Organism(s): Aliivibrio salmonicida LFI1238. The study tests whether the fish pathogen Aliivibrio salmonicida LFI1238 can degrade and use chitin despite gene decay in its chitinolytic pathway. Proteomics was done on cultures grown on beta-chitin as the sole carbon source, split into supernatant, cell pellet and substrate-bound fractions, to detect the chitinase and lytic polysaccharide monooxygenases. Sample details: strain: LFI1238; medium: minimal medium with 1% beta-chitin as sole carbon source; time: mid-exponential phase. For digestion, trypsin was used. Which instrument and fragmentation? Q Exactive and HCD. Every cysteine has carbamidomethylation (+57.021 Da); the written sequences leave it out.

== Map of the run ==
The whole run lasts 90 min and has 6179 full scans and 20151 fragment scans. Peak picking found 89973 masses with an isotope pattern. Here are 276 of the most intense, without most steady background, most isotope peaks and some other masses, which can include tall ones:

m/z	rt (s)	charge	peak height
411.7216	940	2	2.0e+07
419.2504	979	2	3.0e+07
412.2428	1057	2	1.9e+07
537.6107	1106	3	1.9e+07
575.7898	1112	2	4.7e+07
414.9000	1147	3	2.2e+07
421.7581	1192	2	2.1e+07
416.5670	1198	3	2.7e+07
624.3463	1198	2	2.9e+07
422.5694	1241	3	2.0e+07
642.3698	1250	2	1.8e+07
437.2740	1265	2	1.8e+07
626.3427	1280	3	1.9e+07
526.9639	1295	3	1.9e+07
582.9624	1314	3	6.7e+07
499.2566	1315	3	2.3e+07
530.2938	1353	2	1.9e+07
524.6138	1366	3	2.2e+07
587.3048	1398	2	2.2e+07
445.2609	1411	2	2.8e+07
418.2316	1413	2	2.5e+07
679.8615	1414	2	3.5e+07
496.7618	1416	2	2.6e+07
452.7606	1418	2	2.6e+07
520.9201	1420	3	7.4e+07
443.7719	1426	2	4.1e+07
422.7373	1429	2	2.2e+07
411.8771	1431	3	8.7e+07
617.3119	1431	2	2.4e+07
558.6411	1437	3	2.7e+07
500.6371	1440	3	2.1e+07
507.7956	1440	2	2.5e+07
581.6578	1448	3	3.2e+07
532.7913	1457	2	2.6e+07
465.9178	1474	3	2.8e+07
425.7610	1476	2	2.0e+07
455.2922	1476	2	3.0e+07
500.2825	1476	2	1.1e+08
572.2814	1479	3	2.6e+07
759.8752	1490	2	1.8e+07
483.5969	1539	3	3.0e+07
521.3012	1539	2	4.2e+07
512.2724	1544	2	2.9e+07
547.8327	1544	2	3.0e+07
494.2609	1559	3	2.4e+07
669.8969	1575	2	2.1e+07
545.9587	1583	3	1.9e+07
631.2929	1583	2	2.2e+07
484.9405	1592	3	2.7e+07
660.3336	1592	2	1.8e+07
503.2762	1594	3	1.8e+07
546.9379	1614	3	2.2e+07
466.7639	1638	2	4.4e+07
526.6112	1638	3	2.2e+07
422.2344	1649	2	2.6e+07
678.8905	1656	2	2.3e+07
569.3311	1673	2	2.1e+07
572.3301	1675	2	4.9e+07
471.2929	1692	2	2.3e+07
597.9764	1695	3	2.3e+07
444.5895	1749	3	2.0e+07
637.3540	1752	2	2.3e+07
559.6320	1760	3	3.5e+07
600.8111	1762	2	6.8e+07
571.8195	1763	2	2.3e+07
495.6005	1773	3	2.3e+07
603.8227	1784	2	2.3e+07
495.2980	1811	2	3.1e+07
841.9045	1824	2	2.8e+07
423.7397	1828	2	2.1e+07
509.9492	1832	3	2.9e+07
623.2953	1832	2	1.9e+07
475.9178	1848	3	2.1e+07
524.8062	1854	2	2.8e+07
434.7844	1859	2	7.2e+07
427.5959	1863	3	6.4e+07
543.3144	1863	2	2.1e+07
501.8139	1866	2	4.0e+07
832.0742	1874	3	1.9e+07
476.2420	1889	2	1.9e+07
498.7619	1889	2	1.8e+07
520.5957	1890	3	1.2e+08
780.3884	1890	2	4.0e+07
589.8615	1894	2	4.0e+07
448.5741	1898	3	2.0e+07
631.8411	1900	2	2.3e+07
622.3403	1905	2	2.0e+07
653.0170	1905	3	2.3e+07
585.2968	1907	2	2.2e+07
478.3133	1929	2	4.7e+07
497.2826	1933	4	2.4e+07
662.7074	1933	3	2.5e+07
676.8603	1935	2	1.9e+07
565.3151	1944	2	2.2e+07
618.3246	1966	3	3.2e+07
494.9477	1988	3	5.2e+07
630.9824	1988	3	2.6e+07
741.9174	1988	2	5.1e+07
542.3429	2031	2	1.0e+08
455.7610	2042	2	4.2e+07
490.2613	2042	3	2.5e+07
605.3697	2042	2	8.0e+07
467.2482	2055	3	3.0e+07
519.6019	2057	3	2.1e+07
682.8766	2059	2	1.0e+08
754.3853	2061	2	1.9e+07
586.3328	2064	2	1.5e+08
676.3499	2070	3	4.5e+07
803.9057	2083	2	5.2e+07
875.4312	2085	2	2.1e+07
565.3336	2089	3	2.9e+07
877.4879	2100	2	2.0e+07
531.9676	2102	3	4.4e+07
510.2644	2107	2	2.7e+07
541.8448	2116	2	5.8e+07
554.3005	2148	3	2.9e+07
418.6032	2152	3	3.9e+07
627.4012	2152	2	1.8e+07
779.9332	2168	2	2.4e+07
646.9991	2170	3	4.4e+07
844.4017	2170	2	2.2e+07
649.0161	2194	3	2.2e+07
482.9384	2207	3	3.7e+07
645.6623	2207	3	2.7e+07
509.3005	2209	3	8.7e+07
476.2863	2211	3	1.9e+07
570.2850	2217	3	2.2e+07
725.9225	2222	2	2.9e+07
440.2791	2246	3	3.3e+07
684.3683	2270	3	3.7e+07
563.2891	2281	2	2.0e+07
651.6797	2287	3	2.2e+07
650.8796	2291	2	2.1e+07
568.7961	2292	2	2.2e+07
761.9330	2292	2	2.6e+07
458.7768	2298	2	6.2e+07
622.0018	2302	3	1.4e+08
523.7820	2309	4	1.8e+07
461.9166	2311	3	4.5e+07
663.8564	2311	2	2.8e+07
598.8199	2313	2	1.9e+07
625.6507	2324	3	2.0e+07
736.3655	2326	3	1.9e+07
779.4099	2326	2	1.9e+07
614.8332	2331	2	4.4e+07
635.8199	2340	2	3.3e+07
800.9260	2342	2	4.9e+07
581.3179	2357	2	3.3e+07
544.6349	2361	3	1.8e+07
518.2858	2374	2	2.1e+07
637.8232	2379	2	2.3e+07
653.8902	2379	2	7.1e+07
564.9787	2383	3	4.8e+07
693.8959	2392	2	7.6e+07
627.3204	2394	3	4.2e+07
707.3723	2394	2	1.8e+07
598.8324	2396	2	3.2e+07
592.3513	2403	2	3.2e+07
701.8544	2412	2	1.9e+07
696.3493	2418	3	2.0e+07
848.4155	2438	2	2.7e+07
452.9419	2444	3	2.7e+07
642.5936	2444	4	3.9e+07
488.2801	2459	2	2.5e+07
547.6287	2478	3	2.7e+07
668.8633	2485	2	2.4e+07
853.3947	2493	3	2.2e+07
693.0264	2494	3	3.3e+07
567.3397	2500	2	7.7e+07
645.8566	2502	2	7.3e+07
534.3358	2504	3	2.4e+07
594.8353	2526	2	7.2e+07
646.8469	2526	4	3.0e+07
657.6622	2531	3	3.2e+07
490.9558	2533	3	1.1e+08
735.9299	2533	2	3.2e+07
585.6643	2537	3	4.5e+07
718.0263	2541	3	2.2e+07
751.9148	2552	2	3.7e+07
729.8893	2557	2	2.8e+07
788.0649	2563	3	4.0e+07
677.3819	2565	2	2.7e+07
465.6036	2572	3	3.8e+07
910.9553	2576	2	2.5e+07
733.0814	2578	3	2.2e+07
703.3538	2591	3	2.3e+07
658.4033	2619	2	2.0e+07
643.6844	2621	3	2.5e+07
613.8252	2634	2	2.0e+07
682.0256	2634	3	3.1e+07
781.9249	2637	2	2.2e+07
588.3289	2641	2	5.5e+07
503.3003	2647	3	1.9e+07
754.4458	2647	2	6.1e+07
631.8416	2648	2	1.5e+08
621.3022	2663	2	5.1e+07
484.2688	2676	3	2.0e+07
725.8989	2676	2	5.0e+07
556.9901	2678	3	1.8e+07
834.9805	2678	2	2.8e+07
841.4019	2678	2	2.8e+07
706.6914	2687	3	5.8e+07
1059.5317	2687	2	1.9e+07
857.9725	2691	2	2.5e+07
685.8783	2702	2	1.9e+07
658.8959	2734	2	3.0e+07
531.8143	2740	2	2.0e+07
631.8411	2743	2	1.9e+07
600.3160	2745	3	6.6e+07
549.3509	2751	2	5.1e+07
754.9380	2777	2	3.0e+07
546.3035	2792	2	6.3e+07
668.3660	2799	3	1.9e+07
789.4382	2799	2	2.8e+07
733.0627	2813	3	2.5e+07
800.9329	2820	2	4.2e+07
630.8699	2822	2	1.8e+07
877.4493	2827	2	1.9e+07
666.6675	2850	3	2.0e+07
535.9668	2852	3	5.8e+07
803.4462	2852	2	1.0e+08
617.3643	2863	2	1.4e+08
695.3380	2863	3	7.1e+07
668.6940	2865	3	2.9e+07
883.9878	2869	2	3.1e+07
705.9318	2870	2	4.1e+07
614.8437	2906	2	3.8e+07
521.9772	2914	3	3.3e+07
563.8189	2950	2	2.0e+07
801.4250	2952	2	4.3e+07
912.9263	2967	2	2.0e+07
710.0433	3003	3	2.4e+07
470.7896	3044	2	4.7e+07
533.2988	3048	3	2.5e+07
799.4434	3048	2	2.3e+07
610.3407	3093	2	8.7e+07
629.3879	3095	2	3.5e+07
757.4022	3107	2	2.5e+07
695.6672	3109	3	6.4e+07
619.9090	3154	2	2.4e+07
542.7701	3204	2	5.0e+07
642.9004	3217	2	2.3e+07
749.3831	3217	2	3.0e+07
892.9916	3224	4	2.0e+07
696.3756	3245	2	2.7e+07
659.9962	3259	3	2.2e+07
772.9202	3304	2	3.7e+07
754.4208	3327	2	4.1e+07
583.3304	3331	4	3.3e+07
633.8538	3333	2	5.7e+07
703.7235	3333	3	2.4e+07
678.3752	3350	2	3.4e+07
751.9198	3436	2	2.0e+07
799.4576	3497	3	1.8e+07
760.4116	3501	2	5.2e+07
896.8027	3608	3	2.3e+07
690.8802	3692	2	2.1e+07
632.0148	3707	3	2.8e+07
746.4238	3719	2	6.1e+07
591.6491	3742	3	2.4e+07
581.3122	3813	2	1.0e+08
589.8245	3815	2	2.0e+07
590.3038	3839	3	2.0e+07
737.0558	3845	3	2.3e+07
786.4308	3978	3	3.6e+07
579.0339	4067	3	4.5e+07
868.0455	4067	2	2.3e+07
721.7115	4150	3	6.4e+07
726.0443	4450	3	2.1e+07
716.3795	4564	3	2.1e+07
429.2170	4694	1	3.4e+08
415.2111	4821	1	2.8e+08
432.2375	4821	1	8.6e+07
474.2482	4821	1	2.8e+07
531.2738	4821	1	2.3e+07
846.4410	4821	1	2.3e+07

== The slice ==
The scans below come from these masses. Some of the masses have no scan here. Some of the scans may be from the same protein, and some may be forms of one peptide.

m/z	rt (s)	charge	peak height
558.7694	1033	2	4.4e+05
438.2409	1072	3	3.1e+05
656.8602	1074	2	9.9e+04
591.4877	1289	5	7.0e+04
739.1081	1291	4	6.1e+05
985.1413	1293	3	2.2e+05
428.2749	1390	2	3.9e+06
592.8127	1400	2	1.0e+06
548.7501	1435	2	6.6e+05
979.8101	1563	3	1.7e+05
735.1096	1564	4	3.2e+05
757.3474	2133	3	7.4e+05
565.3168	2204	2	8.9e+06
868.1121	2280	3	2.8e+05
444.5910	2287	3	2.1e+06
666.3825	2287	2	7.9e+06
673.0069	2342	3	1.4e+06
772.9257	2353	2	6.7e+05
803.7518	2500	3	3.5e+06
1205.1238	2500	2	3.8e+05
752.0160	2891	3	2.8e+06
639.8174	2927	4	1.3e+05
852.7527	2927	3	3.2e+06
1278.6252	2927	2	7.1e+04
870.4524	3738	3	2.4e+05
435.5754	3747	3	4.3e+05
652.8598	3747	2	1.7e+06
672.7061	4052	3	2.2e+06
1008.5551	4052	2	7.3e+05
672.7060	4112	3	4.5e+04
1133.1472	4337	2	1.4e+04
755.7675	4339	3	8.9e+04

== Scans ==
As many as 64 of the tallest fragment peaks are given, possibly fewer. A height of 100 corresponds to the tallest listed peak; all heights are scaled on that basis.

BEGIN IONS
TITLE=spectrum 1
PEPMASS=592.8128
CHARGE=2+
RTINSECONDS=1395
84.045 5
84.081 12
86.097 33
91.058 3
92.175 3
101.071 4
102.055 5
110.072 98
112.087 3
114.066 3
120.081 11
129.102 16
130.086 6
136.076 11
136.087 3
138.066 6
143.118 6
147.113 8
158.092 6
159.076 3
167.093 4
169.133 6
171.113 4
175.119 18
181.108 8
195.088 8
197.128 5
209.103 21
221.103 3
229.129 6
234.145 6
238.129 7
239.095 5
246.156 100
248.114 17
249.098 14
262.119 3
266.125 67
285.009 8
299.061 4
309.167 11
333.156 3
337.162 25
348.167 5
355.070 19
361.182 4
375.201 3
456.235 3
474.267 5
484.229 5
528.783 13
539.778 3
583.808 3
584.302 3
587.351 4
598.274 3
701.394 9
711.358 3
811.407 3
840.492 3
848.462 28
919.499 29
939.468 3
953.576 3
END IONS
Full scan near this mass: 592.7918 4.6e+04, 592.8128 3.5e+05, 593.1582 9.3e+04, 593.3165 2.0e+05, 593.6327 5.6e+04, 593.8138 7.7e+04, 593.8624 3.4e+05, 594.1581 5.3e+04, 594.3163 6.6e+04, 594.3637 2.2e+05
Interpreted peaks:
y1 +R 175.119
y2 +A 246.156
y3 +D 361.182
y4 +L 474.267
y5 +L 587.351
y6 +N 701.394
y7 +F 848.462
y8 +A 919.499
y9++ +H 528.783
b3 +AGH 266.125
b4 +A 337.162
b5 +F 484.229
b6 +N 598.274
b7 +L 711.358
b9 +LD 939.468
y1-NH3 158.092
y2-NH3 229.129
b3-H2O 248.114
a2 101.071
a3 238.129
a4 309.167
a5 456.235
prec-H2O++ 583.808
prec-NH3++ 584.302
internal GH-CO 167.093
internal HA-CO 181.108
internal GH 195.088
internal HA 209.103
internal FN 262.119
internal AFN 333.156
internal FNL 375.201
immonium L/I 86.097
immonium H 110.072
immonium R-NH3 112.087
immonium F 120.081
Candidate: AGHAFNLLDAR
Reliability: 99%
Competing matches: n/a

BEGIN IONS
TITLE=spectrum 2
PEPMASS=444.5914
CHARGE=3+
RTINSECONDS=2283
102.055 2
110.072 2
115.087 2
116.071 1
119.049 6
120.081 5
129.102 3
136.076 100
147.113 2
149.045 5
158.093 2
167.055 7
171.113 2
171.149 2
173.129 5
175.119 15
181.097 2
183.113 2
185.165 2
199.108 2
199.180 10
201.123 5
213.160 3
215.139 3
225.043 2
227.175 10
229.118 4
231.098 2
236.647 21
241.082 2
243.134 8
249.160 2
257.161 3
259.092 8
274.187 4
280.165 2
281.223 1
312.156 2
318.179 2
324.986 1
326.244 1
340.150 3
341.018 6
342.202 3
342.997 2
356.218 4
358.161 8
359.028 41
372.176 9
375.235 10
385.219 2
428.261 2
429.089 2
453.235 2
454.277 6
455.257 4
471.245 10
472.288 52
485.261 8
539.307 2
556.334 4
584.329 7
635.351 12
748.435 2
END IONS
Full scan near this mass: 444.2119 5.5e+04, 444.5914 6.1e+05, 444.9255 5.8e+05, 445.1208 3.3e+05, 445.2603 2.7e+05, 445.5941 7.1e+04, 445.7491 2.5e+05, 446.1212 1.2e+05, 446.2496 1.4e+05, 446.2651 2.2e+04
Interpreted peaks:
y1 +R 175.119
y2 +V 274.187
y3 +T 375.235
y4 +P 472.288
y4++ 236.647
y5 +Y 635.351
y5++ 318.179
y6 +I 748.435
b2 +IL 227.175
b3 +E 356.218
b4 +E 485.261
b5 +V 584.329
y1-NH3 158.093
y2-NH3 257.161
y4-H2O 454.277
y4-NH3 455.257
a2 199.180
a5 556.334
internal PT-CO 171.113
internal TV-CO 173.129
internal PT-H2O 181.097
internal TV-H2O 183.113
internal VI-CO 185.165
internal PT 199.108
internal TV 201.123
internal VI 213.160
internal LE-CO 215.139
internal EV 229.118
internal EE-CO 231.098
internal EE-H2O 241.082
internal LE 243.134
internal EE 259.092
internal EEV-H2O 340.150
internal EVI 342.202
internal EEV 358.161
internal LEE 372.176
internal LEEV 471.245
immonium E 102.055
immonium Y 136.076
Candidate: ILEEVIYPTVR
Reliability: 99%
Competing matches: n/a

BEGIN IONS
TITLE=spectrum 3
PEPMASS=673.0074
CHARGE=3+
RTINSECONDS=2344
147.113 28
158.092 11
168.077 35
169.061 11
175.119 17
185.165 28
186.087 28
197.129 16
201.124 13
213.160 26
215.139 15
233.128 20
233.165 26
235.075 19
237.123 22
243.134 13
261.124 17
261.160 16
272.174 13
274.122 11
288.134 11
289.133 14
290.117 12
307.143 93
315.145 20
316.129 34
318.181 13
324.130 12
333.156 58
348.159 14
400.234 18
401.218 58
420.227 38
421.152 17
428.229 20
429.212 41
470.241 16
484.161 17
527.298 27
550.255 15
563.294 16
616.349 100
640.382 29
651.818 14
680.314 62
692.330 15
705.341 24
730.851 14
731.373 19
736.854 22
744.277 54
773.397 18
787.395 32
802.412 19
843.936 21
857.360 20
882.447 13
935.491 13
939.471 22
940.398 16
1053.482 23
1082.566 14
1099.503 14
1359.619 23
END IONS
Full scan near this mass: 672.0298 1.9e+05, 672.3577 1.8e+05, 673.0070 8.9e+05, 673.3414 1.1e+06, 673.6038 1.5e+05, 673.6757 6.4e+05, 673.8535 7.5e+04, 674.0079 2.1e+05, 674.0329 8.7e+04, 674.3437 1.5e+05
Interpreted peaks:
y1 +K 147.113
y2 +C 307.143
y3 +L 420.227
y5 +PV 616.349
y6 +D 731.373
y7 +A 802.412
y8 +H 939.471
y8++ 470.241
y9 +C 1099.503
y9++ 550.255
y11 +PY 1359.619
y11++ 680.314
y12++ +L 736.854
b2 +QG 186.087
b3 +F 333.156
y2-H2O 289.133
y2-NH3 290.117
b2-H2O 168.077
b2-NH3 169.061
b3-H2O 315.145
b3-NH3 316.129
b4-H2O 428.229
b4-NH3 429.212
b5-H2O 527.298
b6-H2O 640.382
b12-H2O++ 692.330
a2 158.092
internal IV-CO 185.165
internal PV 197.129
internal IV 213.160
internal PY-CO 233.128
internal FI-CO 233.165
internal PY 261.124
internal FI 261.160
internal LC 274.122
internal GFI 318.181
internal HAD 324.130
internal PYC 421.152
internal CHAD 484.161
internal PYCHAD 744.277
Candidate: QGFIVLPYCHADPVLCK
Reliability: 99%
Competing matches: n/a

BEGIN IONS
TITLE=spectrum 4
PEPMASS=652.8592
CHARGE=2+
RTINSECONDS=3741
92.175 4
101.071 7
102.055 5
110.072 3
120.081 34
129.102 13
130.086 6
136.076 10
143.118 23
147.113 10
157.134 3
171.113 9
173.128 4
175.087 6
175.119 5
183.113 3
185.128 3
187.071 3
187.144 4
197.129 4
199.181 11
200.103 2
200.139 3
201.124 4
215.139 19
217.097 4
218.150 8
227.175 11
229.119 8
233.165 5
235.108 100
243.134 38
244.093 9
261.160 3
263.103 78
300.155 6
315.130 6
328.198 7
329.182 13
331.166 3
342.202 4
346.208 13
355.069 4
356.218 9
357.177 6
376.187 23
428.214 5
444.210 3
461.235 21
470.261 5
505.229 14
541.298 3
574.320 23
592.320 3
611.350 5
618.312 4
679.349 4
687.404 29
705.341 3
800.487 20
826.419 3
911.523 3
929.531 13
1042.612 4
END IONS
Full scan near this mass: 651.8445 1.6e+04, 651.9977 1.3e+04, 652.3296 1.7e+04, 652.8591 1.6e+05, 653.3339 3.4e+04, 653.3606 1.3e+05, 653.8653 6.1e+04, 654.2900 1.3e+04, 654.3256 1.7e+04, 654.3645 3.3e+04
Interpreted peaks:
y1 +K 147.113
y2 +A 218.150
y3 +Q 346.208
y4 +D 461.235
y5 +I 574.320
y6 +I 687.404
y7 +I 800.487
y8 +E 929.531
y9 +L 1042.612
b2 +DF 263.103
b3 +L 376.187
b4 +E 505.229
b5 +I 618.312
y1-H2O 129.102
y1-NH3 130.086
y2-H2O 200.139
y2-NH3 201.124
y3-H2O 328.198
y3-NH3 329.182
y4-NH3 444.210
y8-H2O 911.523
a2 235.108
internal II-CO 199.181
internal QA 200.103
internal LE-CO 215.139
internal II 227.175
internal ID 229.119
internal FL-CO 233.165
internal LE 243.134
internal DQ 244.093
internal FL 261.160
internal DQA 315.130
internal IID 342.202
internal LEI 356.218
internal IDQ 357.177
internal IDQA 428.214
internal IIDQ 470.261
immonium Q 101.071
immonium E 102.055
immonium F 120.081
Candidate: DFLEIIIDQAK
Reliability: 99%
Competing matches: n/a
Probable second peptide in the scan: EGINCNLTLLFSFAQAR (3+, m/z 652.00): y1 175.119, b2 187.071, b3 300.155, y5 592.320, y6 679.349, y7 826.419

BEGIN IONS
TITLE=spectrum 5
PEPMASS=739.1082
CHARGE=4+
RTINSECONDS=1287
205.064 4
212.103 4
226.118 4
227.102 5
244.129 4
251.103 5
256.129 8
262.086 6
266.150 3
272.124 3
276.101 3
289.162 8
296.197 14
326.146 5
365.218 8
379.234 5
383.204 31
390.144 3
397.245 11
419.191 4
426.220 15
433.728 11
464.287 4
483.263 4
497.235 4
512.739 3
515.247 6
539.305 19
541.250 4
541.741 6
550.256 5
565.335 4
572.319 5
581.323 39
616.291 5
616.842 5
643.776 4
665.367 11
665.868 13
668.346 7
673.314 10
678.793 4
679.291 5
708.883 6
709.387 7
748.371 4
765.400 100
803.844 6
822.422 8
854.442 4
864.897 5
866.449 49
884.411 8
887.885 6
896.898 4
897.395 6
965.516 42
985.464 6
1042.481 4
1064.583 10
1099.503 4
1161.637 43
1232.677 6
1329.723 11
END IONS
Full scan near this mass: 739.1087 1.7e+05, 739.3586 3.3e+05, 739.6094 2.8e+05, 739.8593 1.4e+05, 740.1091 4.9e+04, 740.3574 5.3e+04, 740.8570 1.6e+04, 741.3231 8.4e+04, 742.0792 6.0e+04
Interpreted peaks:
y2 +NR 289.162
y3 +H 426.220
y4 +I 539.305
y5 +E 668.346
y6 +P 765.400
y6++ 383.204
y7 +T 866.449
y7++ 433.728
y8 +V 965.516
y8++ 483.263
y9 +V 1064.583
y10 +P 1161.637
y10++ 581.323
y11 +A 1232.677
y11++ 616.842
y12 +P 1329.723
y12++ 665.367
y13++ +S 708.883
y16++ +GAY 854.442
b3 +VGD 272.124
b5 +KD 515.247
b6 +T 616.291
b7 +G 673.314
b9 +PN 884.411
b10 +T 985.464
b11 +G 1042.481
b12 +G 1099.503
b12++ 550.256
b19++ 896.898
y6-NH3 748.371
y10-H2O++ 572.319
b5-H2O 497.235
b11-H2O++ 512.739
b12-H2O++ 541.250
b12-NH3++ 541.741
b14-NH3++ 643.776
b15-H2O++ 678.793
b15-NH3++ 679.291
b17-H2O++ 803.844
b19-H2O++ 887.885
a3 244.129
internal GM[Oxidation] 205.064
internal PN 212.103
internal PE 227.102
internal YS 251.103
internal TGP 256.129
internal GGM[Oxidation] 262.086
internal PAP 266.150
internal M[Oxidation]GA 276.101
internal PVV 296.197
internal PAPV 365.218
internal PVVT 397.245
internal AYSP 419.191
internal PAPVV 464.287
internal PAPVVT 565.335
y12++ M+1 665.868
y13++ M+1 709.387
b19++ M+1 897.395
Candidate: VGDKDTGPNTGGM[Oxidation]GAYSPAPVVTPEIHNR
Reliability: 99%
Competing matches: n/a

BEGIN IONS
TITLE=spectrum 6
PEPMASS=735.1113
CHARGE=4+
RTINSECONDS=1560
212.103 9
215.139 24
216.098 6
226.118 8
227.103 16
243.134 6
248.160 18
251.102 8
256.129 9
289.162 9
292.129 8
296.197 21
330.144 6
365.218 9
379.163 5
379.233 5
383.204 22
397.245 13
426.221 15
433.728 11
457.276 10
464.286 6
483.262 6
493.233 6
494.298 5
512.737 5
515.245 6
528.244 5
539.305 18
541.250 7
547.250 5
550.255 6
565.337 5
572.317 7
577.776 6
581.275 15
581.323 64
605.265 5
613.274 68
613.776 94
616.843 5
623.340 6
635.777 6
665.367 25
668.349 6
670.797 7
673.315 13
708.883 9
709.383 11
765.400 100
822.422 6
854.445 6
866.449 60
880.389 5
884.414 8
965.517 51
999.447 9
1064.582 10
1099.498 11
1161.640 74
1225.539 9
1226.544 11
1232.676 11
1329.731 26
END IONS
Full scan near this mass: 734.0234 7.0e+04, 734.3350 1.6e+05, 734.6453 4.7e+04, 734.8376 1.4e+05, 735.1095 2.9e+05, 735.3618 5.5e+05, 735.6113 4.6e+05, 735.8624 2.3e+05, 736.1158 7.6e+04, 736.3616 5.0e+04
Relative to scan 5, the neutral mass is about 15.99 Da lighter. Recurring here: that scan's y10, y10++, y11, y11++, y12, y12++, y13++ and y16++.
Interpreted peaks:
y2 +NR 289.162
y3 +H 426.221
y4 +I 539.305
y5 +E 668.349
y6 +P 765.400
y6++ 383.204
y7 +T 866.449
y7++ 433.728
y8 +V 965.517
y8++ 483.262
y9 +V 1064.582
y10 +P 1161.640
y10++ 581.323
y11 +A 1232.676
y11++ 616.843
y12 +P 1329.731
y12++ 665.367
y13++ +S 708.883
y16++ +GAY 854.445
b5 515.245
b7 +TG 673.315
b9 +PN 884.414
b10++ +T 493.233
b12 +GG 1099.498
b12++ 550.255
y10-H2O++ 572.317
b11-H2O++ 512.737
b12-H2O++ 541.250
b14-NH3++ 635.777
b15-H2O++ 670.797
b19-NH3++ 880.389
internal PN 212.103
internal NT 216.098
internal PE 227.103
internal YS 251.102
internal TGP 256.129
internal GAY 292.129
internal PVV 296.197
internal PAPV 365.218
internal GAYS 379.163
internal PVVT 397.245
internal PAPVV 464.286
internal PAPVVT 565.337
y13++ M+1 709.383
Candidate: VGDKDTGPNTGGMGAYSPAPVVTPEIHNR
Reliability: 99%
Competing matches: n/a
Probable second peptide in the scan: ELPEM[Oxidation]NDEFVTK (2+, m/z 734.33): b2 243.134, y2 248.160, y4 494.298, y5 623.340, y8 999.447, y10 1225.539

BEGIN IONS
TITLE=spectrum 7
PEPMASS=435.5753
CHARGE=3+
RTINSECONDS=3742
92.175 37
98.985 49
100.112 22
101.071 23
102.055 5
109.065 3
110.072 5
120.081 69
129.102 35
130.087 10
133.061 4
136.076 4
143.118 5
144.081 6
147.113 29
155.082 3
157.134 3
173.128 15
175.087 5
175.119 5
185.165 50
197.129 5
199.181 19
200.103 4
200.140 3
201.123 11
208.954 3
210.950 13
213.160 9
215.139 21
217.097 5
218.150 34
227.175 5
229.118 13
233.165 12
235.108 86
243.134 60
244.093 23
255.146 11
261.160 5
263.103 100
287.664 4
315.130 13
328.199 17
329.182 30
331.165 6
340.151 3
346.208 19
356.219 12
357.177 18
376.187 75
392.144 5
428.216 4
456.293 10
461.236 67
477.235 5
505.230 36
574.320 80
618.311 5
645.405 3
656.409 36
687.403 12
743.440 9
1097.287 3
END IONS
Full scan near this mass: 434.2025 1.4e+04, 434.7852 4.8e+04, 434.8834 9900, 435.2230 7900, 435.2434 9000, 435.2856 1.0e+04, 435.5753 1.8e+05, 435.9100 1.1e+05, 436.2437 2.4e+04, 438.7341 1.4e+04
The same neutral mass as scan 4, in a different charge state and at about the same time. The peaks in common include scan 4's b4, b5, y1, y2, y3, y4, y5 and y6.
Interpreted peaks:
y1 +K 147.113
y2 +A 218.150
y3 +Q 346.208
y4 +D 461.236
y5 +I 574.320
y5++ 287.664
y6 +I 687.403
b2 +DF 263.103
b3 +L 376.187
b4 +E 505.230
b5 +I 618.311
y1-H2O 129.102
y1-NH3 130.087
y2-H2O 200.140
y2-NH3 201.123
y3-H2O 328.199
y3-NH3 329.182
a2 235.108
a4 477.235
internal II-CO 199.181
internal QA 200.103
internal LE-CO 215.139
internal II 227.175
internal ID 229.118
internal FL-CO 233.165
internal LE 243.134
internal DQ 244.093
internal FL 261.160
internal DQA 315.130
internal LEI 356.219
internal IDQ 357.177
internal IDQA 428.216
immonium Q 101.071
immonium E 102.055
immonium F 120.081
Candidate: DFLEIIIDQAK
Reliability: 99%
Competing matches: n/a

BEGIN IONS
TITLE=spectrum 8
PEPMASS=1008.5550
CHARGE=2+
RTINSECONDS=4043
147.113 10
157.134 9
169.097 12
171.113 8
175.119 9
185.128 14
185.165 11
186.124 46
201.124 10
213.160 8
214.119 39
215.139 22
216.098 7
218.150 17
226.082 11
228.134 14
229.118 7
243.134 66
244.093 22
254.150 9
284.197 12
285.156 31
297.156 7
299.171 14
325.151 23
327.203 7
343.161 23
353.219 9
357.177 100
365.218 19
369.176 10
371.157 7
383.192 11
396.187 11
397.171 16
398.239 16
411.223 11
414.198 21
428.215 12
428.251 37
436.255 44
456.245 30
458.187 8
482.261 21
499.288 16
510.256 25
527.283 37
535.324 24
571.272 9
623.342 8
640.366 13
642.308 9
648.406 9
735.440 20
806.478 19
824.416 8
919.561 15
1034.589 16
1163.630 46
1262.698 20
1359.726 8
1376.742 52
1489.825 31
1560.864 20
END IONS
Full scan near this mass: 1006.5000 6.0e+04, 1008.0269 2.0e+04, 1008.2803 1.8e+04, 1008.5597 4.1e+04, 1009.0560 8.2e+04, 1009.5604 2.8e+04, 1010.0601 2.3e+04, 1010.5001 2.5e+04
Interpreted peaks:
y1 +K 147.113
y2 +A 218.150
y3 +F 365.218
y4 +A 436.255
y5 +V 535.324
y6 +L 648.406
y7 +S 735.440
y8 +A 806.478
y9 +I 919.561
y10 +D 1034.589
y11 +E 1163.630
y12 +V 1262.698
y13 +N 1376.742
y14 +I 1489.825
y15 +A 1560.864
b2 +LE 243.134
b3 +N 357.177
b4 +V 456.245
b5 +A 527.283
b6 +I 640.366
y2-NH3 201.124
y13-NH3 1359.726
b5-NH3 510.256
b6-NH3 623.342
a2 215.139
a4 428.251
a5 499.288
internal AI-CO 157.134
internal VA 171.113
internal AI 185.128
internal LV-CO 185.165
internal NV-CO 186.124
internal LV 213.160
internal NV 214.119
internal EN-CO 216.098
internal EN-H2O 226.082
internal IN 228.134
internal VE 229.118
internal EN 244.093
internal VAI 284.197
internal NVA 285.156
internal AIN 299.171
internal ENV-H2O 325.151
internal INV 327.203
internal ENV 343.161
internal NVAI 398.239
internal ENVA 414.198
internal NVED 458.187
Candidate: LENVAINVEDIASLVAFAK
Reliability: 99%
Competing matches: n/a

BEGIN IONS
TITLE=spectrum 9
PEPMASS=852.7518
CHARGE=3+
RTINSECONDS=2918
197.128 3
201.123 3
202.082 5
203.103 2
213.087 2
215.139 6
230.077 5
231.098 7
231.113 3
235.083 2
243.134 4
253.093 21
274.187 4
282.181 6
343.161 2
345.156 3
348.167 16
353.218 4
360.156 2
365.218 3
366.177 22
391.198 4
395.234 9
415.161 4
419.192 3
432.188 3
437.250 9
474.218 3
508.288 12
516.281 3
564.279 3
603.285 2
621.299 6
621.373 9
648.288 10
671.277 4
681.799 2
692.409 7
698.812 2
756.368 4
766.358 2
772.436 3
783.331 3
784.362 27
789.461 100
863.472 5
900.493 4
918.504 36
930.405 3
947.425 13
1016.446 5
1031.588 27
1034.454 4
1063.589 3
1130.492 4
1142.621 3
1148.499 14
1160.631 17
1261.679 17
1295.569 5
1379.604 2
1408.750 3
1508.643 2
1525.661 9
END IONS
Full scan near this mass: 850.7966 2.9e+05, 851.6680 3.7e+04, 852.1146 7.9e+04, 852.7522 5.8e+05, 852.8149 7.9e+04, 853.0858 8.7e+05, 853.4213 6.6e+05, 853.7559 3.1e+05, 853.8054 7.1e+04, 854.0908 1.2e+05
Interpreted peaks:
y2 +VR 274.187
y3 +Y 437.250
y4 +A 508.288
y5 +L 621.373
y6 +A 692.409
y7 +P 789.461
y7++ 395.234
y8 +E 918.504
y9 +I 1031.588
y10 +E 1160.631
y11 +T 1261.679
y12 +F 1408.750
b2 +HD 253.093
b3 +I 366.177
b5 +PT 564.279
b6 +G 621.299
b7 +Y 784.362
b8 +Y 947.425
b8++ 474.218
b9 +S 1034.454
b10 +N 1148.499
b11 +F 1295.569
b11++ 648.288
b12++ +T 698.812
b13 +E 1525.661
y7-NH3 772.436
y8-H2O 900.493
y10-H2O 1142.621
b2-H2O 235.083
b3-H2O 348.167
b6-H2O 603.285
b7-H2O 766.358
b9-H2O 1016.446
b10-H2O 1130.492
b13-NH3 1508.643
a7 756.368
internal SN 202.082
internal TE-CO 203.103
internal TE-H2O 213.087
internal EI-CO 215.139
internal TE 231.098
internal EI 243.134
internal PAL 282.181
internal PALA 353.218
internal PTGY 419.192
internal PALAY 516.281
Candidate: HDIPTGYYSNFTEIEPALAYVR
Reliability: 99%
Competing matches: n/a

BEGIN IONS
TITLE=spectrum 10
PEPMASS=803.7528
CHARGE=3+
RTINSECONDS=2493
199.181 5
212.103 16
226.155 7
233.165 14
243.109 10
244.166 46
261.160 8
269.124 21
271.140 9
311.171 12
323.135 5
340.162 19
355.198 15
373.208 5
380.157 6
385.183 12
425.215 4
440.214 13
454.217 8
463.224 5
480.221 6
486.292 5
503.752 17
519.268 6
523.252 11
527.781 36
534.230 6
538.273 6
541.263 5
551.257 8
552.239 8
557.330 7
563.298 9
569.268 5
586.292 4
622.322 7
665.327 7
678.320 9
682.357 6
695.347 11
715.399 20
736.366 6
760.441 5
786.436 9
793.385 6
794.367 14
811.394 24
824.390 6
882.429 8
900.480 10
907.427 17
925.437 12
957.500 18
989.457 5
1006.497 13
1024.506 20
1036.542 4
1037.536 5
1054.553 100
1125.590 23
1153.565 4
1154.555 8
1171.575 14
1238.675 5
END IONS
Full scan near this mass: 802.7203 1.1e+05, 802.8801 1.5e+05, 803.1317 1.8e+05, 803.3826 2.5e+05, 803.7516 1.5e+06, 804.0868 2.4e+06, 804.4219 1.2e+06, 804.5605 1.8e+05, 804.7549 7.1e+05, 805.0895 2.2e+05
Interpreted peaks:
y2 +PK 244.166
y3 +E 373.208
y4 +L 486.292
y5 +A 557.330
y7 +GT 715.399
y8 +A 786.436
y9 +N 900.480
y10 +G 957.500
y11 +P 1054.553
y11++ 527.781
y12 +A 1125.590
y12++ 563.298
y13 +I 1238.675
b3 +AAQ 271.140
b4 +N 385.183
b7 +PNV 695.347
b8 +E 824.390
b9 +T 925.437
b10 +V 1024.506
b11 +F 1171.575
y2-H2O 226.155
y3-H2O 355.198
y11-H2O 1036.542
y11-NH3 1037.536
y11-NH3++ 519.268
b7-NH3 678.320
b9-H2O 907.427
b10-H2O 1006.497
b11-H2O 1153.565
b11-NH3 1154.555
internal NP 212.103
internal FI-CO 233.165
internal QN 243.109
internal FI 261.160
internal PGN 269.124
internal PNV 311.171
internal QNP 340.162
internal NPNV 425.215
internal PNVE 440.214
internal PNVET 541.263
Candidate: AAQNPNVETVFIAPGNAGTALEPK
Reliability: 99%
Competing matches: n/a

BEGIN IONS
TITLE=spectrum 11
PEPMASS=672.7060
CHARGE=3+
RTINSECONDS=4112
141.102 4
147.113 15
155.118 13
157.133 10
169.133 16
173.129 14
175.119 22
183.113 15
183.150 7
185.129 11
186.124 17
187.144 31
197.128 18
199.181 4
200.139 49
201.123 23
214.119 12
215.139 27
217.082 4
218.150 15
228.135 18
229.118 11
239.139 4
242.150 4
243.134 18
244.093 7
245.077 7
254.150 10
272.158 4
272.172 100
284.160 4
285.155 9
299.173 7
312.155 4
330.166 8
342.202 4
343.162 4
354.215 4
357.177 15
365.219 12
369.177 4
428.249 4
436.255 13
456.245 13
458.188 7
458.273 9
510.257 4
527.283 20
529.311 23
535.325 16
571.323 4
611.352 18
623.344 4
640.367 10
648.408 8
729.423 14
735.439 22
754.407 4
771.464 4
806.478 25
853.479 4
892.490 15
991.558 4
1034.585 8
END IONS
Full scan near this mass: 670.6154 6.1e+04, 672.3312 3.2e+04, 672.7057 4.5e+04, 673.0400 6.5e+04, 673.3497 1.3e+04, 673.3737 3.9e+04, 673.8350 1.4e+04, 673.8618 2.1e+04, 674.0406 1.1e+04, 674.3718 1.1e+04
The same neutral mass as scan 8, in a different charge state. The peaks in common include scan 8's y2, y3, y4, y5, y6, y7, y8 and y10.
Interpreted peaks:
y1 +K 147.113
y2 +A 218.150
y3 +F 365.219
y3++ 183.113
y4 +A 436.255
y5 +V 535.325
y6 +L 648.408
y7 +S 735.439
y8 +A 806.478
y10 +DI 1034.585
b2 +LE 243.134
b3 +N 357.177
b4 +V 456.245
b5 +A 527.283
b6 +I 640.367
b7 +N 754.407
b8 +V 853.479
y2-H2O 200.139
y2-NH3 201.123
b5-NH3 510.257
b6-NH3 623.344
a2 215.139
a4 428.249
internal NVA 285.155
internal AIN 299.173
internal ENV 343.162
internal NVED 458.188
Candidate: LENVAINVEDIASLVAFAK
Reliability: 99%
Competing matches: n/a

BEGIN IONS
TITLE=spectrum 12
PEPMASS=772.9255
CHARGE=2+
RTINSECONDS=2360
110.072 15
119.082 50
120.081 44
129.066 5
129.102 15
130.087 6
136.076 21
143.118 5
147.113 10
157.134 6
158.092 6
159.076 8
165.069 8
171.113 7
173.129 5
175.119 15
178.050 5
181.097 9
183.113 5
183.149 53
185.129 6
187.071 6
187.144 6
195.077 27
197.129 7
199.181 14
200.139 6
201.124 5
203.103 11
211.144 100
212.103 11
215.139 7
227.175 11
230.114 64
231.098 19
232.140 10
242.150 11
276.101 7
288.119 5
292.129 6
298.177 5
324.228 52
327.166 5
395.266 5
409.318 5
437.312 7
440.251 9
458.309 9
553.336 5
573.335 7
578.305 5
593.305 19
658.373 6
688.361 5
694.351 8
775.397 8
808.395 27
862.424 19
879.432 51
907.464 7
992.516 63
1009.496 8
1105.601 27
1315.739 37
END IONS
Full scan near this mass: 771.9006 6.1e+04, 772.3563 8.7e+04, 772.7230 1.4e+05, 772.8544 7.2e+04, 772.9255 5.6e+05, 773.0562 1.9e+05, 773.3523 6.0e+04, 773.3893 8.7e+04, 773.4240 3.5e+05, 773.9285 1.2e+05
Interpreted peaks:
y1 +R 175.119
y5 593.305
y6 +T 694.351
y7 +N 808.395
y8 +A 879.432
y9 +I 992.516
y10 +I 1105.601
y12 +PL 1315.739
y12++ 658.373
b2 +TQ 230.114
b3 +P 327.166
b4 +L 440.251
b5 +I 553.336
y1-NH3 158.092
b2-H2O 212.103
internal PLI 324.228
internal PLII 437.312
immonium F 120.081
Candidate: TQPLIIANTPFSSR
Reliability: 99%
Competing matches: n/a

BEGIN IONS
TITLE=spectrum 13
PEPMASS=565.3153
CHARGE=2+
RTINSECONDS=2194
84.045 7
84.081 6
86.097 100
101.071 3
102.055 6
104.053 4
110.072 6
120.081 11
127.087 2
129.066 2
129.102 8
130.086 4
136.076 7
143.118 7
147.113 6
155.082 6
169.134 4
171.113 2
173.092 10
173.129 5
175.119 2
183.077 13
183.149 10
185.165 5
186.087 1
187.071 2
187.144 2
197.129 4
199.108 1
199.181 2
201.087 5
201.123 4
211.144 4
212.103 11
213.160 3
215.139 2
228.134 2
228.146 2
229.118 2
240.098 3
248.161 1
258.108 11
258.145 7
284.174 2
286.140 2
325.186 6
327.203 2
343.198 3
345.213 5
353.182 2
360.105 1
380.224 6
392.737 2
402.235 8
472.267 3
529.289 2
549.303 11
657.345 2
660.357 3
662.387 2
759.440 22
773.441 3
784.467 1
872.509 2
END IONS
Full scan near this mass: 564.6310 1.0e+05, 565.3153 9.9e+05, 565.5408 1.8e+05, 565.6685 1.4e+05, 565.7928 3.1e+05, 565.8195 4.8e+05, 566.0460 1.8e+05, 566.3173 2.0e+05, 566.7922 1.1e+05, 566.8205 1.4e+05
Interpreted peaks:
y1 +K 147.113
y2 +T 248.161
y3 +P 345.213
y4 +G 402.235
y5 +F 549.303
y6 +I 662.387
y7 +P 759.440
y7++ 380.224
b2 +EA 201.087
b3 +G 258.108
y1-H2O 129.102
y1-NH3 130.086
y3-H2O 327.203
b2-H2O 183.077
b3-H2O 240.098
b4-H2O 353.182
a1 102.055
a2 173.092
internal AG-CO 101.071
internal GP-CO 127.087
internal AG 129.066
internal GL-CO 143.118
internal GP 155.082
internal GL 171.113
internal LP-CO 183.149
internal PT 199.108
internal LP 211.144
immonium E-H2O 84.045
immonium K-NH3 84.081
immonium L/I 86.097
immonium F 120.081
Candidate: EAGLPIFGPTK
Reliability: 99%
Competing matches: n/a

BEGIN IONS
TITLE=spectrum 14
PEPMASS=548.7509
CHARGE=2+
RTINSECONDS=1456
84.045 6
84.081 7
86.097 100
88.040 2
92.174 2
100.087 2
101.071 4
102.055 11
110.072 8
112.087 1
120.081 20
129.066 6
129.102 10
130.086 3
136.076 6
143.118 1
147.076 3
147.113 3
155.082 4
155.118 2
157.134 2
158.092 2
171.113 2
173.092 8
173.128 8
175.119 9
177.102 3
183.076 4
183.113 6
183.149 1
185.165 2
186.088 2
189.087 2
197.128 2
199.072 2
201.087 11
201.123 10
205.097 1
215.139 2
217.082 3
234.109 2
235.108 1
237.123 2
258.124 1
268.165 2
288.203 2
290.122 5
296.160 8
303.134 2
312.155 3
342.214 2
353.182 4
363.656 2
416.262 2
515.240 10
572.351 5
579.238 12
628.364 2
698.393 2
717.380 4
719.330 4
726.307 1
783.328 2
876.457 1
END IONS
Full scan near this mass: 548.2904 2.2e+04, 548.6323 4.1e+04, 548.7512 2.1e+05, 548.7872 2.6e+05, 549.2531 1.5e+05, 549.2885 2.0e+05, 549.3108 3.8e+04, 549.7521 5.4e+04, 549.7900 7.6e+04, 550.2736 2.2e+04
Interpreted peaks:
y1 +R 175.119
y4 +PM[Oxidation]C 579.238
y4++ 290.122
y5 +F 726.307
y5++ 363.656
y6 +G 783.328
b2 +EA 201.087
y1-NH3 158.092
y4-CH4SO 515.240
y4-CH4SO++ 258.124
y6-CH4SO 719.330
b2-H2O 183.076
b3-H2O 296.160
b4-H2O 353.182
a1 102.055
a2 173.092
internal LG-CO 143.118
internal LG 171.113
internal GF-CO 177.102
internal GF 205.097
immonium E-H2O 84.045
immonium L/I 86.097
immonium R-NH3 112.087
immonium F 120.081
Candidate: EALGFPM[Oxidation]CR
Reliability: 99%
Competing matches: n/a

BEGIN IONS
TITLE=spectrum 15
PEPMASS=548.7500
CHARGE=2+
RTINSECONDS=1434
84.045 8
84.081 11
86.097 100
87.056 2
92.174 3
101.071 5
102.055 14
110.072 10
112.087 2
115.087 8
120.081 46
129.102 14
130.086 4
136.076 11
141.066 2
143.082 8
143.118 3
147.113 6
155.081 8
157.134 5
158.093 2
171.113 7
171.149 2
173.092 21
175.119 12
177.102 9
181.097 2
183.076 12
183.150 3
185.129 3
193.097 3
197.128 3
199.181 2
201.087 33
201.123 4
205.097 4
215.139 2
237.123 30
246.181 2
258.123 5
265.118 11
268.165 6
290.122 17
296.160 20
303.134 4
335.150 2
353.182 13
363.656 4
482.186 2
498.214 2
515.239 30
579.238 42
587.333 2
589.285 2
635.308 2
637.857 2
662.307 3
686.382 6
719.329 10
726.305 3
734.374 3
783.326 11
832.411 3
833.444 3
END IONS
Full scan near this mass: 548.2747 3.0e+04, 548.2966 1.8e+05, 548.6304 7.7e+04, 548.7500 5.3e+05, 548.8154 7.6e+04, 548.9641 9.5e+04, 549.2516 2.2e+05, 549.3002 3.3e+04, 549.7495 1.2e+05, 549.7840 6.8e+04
Same precursor as scan 14 and at about the same time. Recurring here: that scan's b2, y1, y4, y4++, y5, y5++ and y6.
Interpreted peaks:
y1 +R 175.119
y2 +C 335.150
y3 +M[Oxidation] 482.186
y4 +P 579.238
y4++ 290.122
y5 +F 726.305
y5++ 363.656
y6 +G 783.326
b2 +EA 201.087
y1-NH3 158.093
y4-CH4SO 515.239
y4-CH4SO++ 258.123
y5-CH4SO 662.307
y6-CH4SO 719.329
y7-CH4SO 832.411
b2-H2O 183.076
b3-H2O 296.160
b4-H2O 353.182
a1 102.055
a2 173.092
internal LG-CO 143.118
internal AL-CO 157.134
internal LG 171.113
internal GF-CO 177.102
internal AL 185.129
internal GF 205.097
immonium E-H2O 84.045
immonium L/I 86.097
immonium R-NH3 112.087
immonium F 120.081
Candidate: EALGFPM[Oxidation]CR
Reliability: 99%
Competing matches: n/a

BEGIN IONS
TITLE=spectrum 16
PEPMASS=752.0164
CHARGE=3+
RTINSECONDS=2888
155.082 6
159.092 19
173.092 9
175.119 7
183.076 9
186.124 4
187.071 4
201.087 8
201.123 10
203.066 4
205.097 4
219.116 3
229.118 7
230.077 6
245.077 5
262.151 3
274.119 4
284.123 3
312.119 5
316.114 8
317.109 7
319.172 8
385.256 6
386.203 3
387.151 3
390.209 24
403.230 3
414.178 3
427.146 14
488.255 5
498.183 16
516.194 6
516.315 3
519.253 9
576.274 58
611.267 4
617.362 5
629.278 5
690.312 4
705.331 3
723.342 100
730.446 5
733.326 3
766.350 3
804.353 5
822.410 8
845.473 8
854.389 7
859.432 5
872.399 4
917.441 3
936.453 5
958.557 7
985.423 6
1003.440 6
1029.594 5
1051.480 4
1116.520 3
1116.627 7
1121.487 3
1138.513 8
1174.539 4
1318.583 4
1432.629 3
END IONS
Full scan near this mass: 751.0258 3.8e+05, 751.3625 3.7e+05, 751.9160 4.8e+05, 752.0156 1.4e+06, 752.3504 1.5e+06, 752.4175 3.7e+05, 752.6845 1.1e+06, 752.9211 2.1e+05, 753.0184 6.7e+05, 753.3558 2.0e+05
Interpreted peaks:
y1 +R 175.119
y2 +S 262.151
y3 +G 319.172
y4 +A 390.209
y5 +E 519.253
y6 +G 576.274
y7 +F 723.342
y8 +V 822.410
y9 +N 936.453
y10 +D 1051.480
y11 +S 1138.513
b2 +EA 201.087
b5 +EDA 516.194
b6 +I 629.278
b8 +KD 872.399
b9 +M 1003.440
b10 +L 1116.520
b12 +SD 1318.583
b13 +N 1432.629
b14++ +V 766.350
y7-H2O 705.331
y11-NH3 1121.487
b2-H2O 183.076
b3-H2O 312.119
b4-H2O 427.146
b5-H2O 498.183
b6-H2O 611.267
b8-H2O 854.389
b9-H2O 985.423
a2 173.092
internal DA 187.071
internal SD 203.066
internal FG 205.097
internal DN 230.077
internal ED 245.077
internal AED 316.114
internal SDN 317.109
internal AEDA 387.151
internal IKDM 488.255
Candidate: EAEDAIKDMLSDNVFGEAGSR
Reliability: 99%
Competing matches: n/a
Probable second peptide in the scan: LSWSALDLTLQQK (2+, m/z 751.91): b2 201.123, y3 403.230, y4 516.315, y5 617.362, y6 730.446, y7 845.473, y8 958.557, y9 1029.594, y10 1116.627

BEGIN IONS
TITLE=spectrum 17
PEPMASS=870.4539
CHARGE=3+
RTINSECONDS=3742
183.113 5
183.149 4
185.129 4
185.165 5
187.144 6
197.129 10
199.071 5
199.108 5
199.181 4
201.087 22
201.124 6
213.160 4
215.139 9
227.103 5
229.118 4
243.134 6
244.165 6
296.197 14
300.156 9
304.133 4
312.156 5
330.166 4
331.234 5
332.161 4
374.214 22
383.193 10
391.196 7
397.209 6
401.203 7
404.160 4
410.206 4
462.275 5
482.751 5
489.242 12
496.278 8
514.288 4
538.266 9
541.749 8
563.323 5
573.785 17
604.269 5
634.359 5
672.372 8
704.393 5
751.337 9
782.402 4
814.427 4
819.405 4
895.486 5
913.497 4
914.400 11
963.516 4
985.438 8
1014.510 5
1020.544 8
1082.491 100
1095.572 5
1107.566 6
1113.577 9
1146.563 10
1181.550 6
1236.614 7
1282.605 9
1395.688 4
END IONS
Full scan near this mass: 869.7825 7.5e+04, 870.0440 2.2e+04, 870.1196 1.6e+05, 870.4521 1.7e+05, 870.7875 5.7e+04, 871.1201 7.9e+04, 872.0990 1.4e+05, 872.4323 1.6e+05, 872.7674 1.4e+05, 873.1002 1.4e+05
Interpreted peaks:
y3 +ALK 331.234
y4 +M 462.275
y5 +T 563.323
y6 +A 634.359
y9 +SEL 963.516
y10 +G 1020.544
y11 +S 1107.566
y12 +E 1236.614
b6 672.372
b7 +M[Oxidation] 819.405
b10 +QQA 1146.563
Candidate: FPNSLIM[Oxidation]QQALIESGSELATMALK via the M+1 peak
Reliability: 90%
Competing matches: n/a

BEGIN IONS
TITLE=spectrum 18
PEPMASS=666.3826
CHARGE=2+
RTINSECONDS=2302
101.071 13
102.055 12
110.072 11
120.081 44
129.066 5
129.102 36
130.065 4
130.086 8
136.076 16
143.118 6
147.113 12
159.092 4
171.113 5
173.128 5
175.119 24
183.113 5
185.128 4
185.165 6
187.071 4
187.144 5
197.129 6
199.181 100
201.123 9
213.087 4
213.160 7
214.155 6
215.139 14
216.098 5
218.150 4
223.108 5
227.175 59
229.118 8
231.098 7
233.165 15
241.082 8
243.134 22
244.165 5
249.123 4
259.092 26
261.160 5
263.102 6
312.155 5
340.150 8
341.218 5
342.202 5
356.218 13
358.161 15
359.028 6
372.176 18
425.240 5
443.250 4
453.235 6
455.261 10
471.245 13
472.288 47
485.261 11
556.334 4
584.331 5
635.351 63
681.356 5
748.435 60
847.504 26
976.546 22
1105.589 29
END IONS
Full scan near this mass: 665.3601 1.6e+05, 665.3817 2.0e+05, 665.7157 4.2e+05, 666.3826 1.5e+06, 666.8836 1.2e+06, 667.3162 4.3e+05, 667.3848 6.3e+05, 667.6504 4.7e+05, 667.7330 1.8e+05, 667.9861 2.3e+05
The same neutral mass as scan 2, at another charge and at about the same time. Shared peaks include that scan's b2, b3, b4, b5, y1, y4, y5 and y6.
Interpreted peaks:
y1 +R 175.119
y4 +PTV 472.288
y5 +Y 635.351
y6 +I 748.435
y7 +V 847.504
y8 +E 976.546
y9 +E 1105.589
b2 +IL 227.175
b3 +E 356.218
b4 +E 485.261
b5 +V 584.331
y4-NH3 455.261
a2 199.181
a5 556.334
internal TV-CO 173.128
internal TV-H2O 183.113
internal VI-CO 185.165
internal TV 201.123
internal VI 213.160
internal LE-CO 215.139
internal EV 229.118
internal EE-CO 231.098
internal EE-H2O 241.082
internal LE 243.134
internal EE 259.092
internal EEV-H2O 340.150
internal EVI 342.202
internal EEV 358.161
internal LEE 372.176
internal LEEV 471.245
immonium E 102.055
immonium Y 136.076
Candidate: ILEEVIYPTVR
Reliability: 99%
Competing matches: n/a

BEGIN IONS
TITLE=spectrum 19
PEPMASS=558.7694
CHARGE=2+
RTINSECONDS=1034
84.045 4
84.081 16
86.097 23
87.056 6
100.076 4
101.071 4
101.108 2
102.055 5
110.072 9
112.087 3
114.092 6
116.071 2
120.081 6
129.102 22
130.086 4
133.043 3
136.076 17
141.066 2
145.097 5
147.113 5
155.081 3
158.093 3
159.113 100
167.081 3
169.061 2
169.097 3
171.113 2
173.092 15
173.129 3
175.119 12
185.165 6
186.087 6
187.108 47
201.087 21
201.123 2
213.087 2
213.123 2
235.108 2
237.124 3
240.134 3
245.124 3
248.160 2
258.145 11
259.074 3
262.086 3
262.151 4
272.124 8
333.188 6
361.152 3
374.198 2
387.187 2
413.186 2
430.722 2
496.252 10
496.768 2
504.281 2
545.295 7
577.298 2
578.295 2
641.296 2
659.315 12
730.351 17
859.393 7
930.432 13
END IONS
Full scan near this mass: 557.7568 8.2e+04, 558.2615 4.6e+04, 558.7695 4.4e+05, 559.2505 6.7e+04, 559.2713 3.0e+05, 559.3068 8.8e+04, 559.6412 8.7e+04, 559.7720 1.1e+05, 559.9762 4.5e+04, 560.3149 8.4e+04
Interpreted peaks:
y1 +R 175.119
y2 +S 262.151
y3 +A 333.188
y4 +Y 496.252
y5 +Y 659.315
y6 +A 730.351
y7 +E 859.393
y8 +A 930.432
b2 +SV 187.108
b3 +A 258.145
b4 +E 387.187
y1-NH3 158.093
y2-NH3 245.124
b2-H2O 169.097
b3-H2O 240.134
a2 159.113
internal VA 171.113
internal AE-CO 173.092
internal AE 201.087
internal AY 235.108
internal AEA 272.124
immonium E-H2O 84.045
immonium E 102.055
immonium R-NH3 112.087
immonium Y 136.076
Candidate: SVAEAYYASR
Reliability: 99%
Competing matches: n/a

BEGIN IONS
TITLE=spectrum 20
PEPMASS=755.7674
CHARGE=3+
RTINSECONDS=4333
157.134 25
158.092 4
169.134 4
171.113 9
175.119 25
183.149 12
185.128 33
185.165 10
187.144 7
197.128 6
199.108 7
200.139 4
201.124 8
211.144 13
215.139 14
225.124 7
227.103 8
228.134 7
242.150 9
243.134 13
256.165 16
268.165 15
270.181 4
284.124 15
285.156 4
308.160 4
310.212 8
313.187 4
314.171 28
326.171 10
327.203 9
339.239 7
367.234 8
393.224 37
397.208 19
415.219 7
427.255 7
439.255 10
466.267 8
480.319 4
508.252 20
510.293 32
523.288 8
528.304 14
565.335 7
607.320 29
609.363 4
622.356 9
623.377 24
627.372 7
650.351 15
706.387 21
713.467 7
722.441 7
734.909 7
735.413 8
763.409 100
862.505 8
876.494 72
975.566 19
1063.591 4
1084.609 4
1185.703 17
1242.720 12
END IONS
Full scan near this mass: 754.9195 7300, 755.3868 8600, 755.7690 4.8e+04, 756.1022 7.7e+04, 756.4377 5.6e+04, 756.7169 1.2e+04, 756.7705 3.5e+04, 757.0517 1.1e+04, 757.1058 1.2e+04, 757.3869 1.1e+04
Interpreted peaks:
y1 +R 175.119
y3 +AF 393.224
y4 +D 508.252
y5 +V 607.320
y6 +V 706.387
y7 +G 763.409
y8 +I 876.494
y9 +V 975.566
y11 +PL 1185.703
y12 +G 1242.720
y14++ +PE 734.909
b2 +AI 185.128
b3 +E 314.171
b4 +L 427.255
b5 +T 528.304
y1-NH3 158.092
b5-H2O 510.293
b6-H2O 623.377
b7-H2O 722.441
a2 157.134
internal IG 171.113
internal PL-CO 183.149
internal LT-CO 187.144
internal LT-H2O 197.128
internal PE-CO 199.108
internal PL 211.144
internal LT 215.139
internal IE-H2O 225.124
internal PE 227.103
internal IE 243.134
internal GVV 256.165
internal GPL 268.165
internal IVG 270.181
internal GPE 284.124
internal PLV 310.212
internal IVGP 367.234
internal EGPL 397.208
internal PLVIG 480.319
y14++ M+1 735.413
Candidate: AIELTIVGPEGPLVIGVVDAFR
Reliability: 99%
Competing matches: n/a

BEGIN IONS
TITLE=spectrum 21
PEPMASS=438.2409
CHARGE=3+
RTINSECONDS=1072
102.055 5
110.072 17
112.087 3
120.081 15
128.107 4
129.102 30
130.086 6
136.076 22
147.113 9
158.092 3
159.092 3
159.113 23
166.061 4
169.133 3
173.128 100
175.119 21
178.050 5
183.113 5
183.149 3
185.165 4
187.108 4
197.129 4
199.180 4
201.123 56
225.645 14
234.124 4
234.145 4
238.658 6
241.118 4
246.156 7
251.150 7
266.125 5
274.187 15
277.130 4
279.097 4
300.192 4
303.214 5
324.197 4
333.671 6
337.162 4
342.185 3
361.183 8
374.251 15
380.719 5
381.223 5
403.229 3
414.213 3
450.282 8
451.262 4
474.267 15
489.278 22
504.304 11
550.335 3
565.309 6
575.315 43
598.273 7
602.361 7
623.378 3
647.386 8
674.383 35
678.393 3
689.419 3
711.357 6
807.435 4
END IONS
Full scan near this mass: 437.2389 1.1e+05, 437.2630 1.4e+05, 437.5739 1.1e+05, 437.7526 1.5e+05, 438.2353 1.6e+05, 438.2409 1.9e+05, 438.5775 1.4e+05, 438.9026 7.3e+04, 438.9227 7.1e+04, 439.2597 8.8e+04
Against scan 1, this peptide measures about 128.09 Da heavier. Recurring here: that scan's b3, b4, b6 and b7. Moved by the same mass: that scan's y1 to 303.214 (y2 here), y2 to 374.251 (y3 here), y3 to 489.278 (y4 here), y4 to 602.361 (y5 here).
Interpreted peaks:
y1 +K 147.113
y2 +R 303.214
y3 +A 374.251
y4 +D 489.278
y5 +L 602.361
b3 +AGH 266.125
b4 +A 337.162
b6 +FN 598.273
b7 +L 711.357
y1-H2O 129.102
y1-NH3 130.086
immonium H 110.072
immonium R-NH3 112.087
immonium F 120.081
Candidate: AGHAFNLLDARK
Reliability: 99%
Competing matches: n/a
Probable second peptide in the scan: SLVTAEVR (2+, m/z 437.75): y1 175.119, b2 201.123, y2 274.187, b3 300.192, y3 403.229, y4 474.267, y5 575.315, y6 674.383

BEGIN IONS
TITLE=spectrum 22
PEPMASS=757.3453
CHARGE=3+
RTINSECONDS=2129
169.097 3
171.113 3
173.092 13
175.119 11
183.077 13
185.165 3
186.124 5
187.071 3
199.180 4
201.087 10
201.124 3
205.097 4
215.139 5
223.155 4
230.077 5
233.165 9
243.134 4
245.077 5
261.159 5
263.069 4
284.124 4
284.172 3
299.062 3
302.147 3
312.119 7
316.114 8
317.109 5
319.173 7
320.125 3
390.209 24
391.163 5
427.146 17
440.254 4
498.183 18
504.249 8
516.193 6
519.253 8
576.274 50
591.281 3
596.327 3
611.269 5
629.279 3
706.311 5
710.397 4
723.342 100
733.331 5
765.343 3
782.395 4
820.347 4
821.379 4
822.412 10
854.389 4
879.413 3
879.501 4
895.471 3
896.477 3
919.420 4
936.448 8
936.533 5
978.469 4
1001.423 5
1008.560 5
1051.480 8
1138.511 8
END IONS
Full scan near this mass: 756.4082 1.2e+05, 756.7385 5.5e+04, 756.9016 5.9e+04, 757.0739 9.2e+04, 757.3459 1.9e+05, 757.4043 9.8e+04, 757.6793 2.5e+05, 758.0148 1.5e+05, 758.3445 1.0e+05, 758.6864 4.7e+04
Relative to scan 16, this peptide measures about 15.99 Da heavier. Shared peaks include scan 16's y4, y5, y6, y7, y8, y9, y10 and y11.
Interpreted peaks:
y1 +R 175.119
y3 +GS 319.173
y4 +A 390.209
y5 +E 519.253
y6 +G 576.274
y7 +F 723.342
y8 +V 822.412
y9 +N 936.448
y10 +D 1051.480
y11 +S 1138.511
y15++ 821.379
b2 +EA 201.087
b5 +EDA 516.193
b6 +I 629.279
y3-NH3 302.147
y7-NH3 706.311
y9-NH3 919.420
b2-H2O 183.077
b3-H2O 312.119
b4-H2O 427.146
b5-H2O 498.183
b6-H2O 611.269
b8-H2O 854.389
b9-H2O 1001.423
b14-H2O++ 765.343
a2 173.092
internal DA 187.071
internal LS 201.124
internal FG 205.097
internal DN 230.077
internal ED 245.077
internal DM[Oxidation] 263.069
internal AED 316.114
internal SDN 317.109
internal KDM[Oxidation] 391.163
internal IKDM[Oxidation] 504.249
Candidate: EAEDAIKDM[Oxidation]LSDNVFGEAGSR
Reliability: 99%
Competing matches: n/a

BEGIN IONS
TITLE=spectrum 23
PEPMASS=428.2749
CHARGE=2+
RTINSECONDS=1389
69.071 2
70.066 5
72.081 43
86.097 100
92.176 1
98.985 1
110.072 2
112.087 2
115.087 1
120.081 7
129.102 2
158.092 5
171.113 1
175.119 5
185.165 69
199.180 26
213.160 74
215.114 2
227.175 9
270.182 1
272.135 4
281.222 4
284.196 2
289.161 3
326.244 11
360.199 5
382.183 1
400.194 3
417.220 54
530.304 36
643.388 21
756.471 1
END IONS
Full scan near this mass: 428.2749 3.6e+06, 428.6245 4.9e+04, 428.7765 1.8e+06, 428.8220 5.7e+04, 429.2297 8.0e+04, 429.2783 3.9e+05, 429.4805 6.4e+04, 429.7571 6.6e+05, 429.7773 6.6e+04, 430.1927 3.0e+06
Interpreted peaks:
y1 +R 175.119
y3 +GG 289.161
y4 +A 360.199
y5 +G 417.220
y6 +I 530.304
y7 +I 643.388
y8 +L 756.471
b2 +VL 213.160
b3 +I 326.244
y1-NH3 158.092
y2-NH3 215.114
y3-NH3 272.135
y5-NH3 400.194
a2 185.165
internal IG 171.113
internal LI-CO 199.180
internal LI 227.175
internal IIG 284.196
immonium V 72.081
immonium L/I 86.097
immonium R-NH3 112.087
Candidate: VLIIGAGGR
Reliability: 99%
Competing matches: n/a

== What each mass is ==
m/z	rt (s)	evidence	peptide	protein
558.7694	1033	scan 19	SVAEAYYASR	glyQ
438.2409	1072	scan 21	AGHAFNLLDARK	glyQ
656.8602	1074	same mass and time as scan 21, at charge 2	AGHAFNLLDARK	glyQ
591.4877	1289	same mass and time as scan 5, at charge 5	VGDKDTGPNTGGM[Oxidation]GAYSPAPVVTPEIHNR	purD
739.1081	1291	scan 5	VGDKDTGPNTGGM[Oxidation]GAYSPAPVVTPEIHNR	purD
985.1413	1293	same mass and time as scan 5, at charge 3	VGDKDTGPNTGGM[Oxidation]GAYSPAPVVTPEIHNR	purD
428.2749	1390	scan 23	VLIIGAGGR	purD
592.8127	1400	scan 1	AGHAFNLLDAR	glyQ
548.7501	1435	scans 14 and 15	EALGFPM[Oxidation]CR	glyQ
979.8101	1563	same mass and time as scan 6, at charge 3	VGDKDTGPNTGGMGAYSPAPVVTPEIHNR	purD
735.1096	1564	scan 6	VGDKDTGPNTGGMGAYSPAPVVTPEIHNR	purD
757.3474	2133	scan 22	EAEDAIKDM[Oxidation]LSDNVFGEAGSR	purD
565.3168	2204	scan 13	EAGLPIFGPTK	purD
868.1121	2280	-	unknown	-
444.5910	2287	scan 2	ILEEVIYPTVR	purD
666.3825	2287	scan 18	ILEEVIYPTVR	purD
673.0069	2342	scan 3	QGFIVLPYCHADPVLCK	thiG
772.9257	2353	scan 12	TQPLIIANTPFSSR	thiG
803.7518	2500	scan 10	AAQNPNVETVFIAPGNAGTALEPK	purD
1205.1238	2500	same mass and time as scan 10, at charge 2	AAQNPNVETVFIAPGNAGTALEPK	purD
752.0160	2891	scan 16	EAEDAIKDMLSDNVFGEAGSR	purD
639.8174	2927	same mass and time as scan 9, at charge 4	HDIPTGYYSNFTEIEPALAYVR	purD
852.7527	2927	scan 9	HDIPTGYYSNFTEIEPALAYVR	purD
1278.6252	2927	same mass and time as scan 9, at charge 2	HDIPTGYYSNFTEIEPALAYVR	purD
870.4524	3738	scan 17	FPNSLIM[Oxidation]QQALIESGSELATMALK via the M+1 peak	thiG
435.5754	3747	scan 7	DFLEIIIDQAK	thiG
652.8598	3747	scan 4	DFLEIIIDQAK	thiG
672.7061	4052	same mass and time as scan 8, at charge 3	LENVAINVEDIASLVAFAK	purD
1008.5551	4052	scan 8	LENVAINVEDIASLVAFAK	purD
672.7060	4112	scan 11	LENVAINVEDIASLVAFAK	purD
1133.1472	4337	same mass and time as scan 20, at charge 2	AIELTIVGPEGPLVIGVVDAFR	purD
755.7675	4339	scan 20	AIELTIVGPEGPLVIGVVDAFR	purD

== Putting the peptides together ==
- Scans 1, 14, 15, 19 and 21: 4 peptides of Glycine--tRNA ligase alpha subunit (glyQ, B6EGT2). These scans cover residues 251-262 and 282-300 of its 310 residues.
- Scans 2, 5, 6, 8, 9, 10, 11, 13, 16, 18, 20, 22 and 23: 9 peptides of Phosphoribosylamine--glycine ligase (purD, B6ENA9). These scans cover residues 3-11, 19-61, 64-96, 115-136, 163-183 and 218-257 of its 430 residues.
- Scans 3, 4, 7, 12 and 17: 4 peptides of Thiazole synthase (thiG, B6EGV5). These scans cover residues 2-15, 23-46, 125-141 and 168-178 of its 256 residues.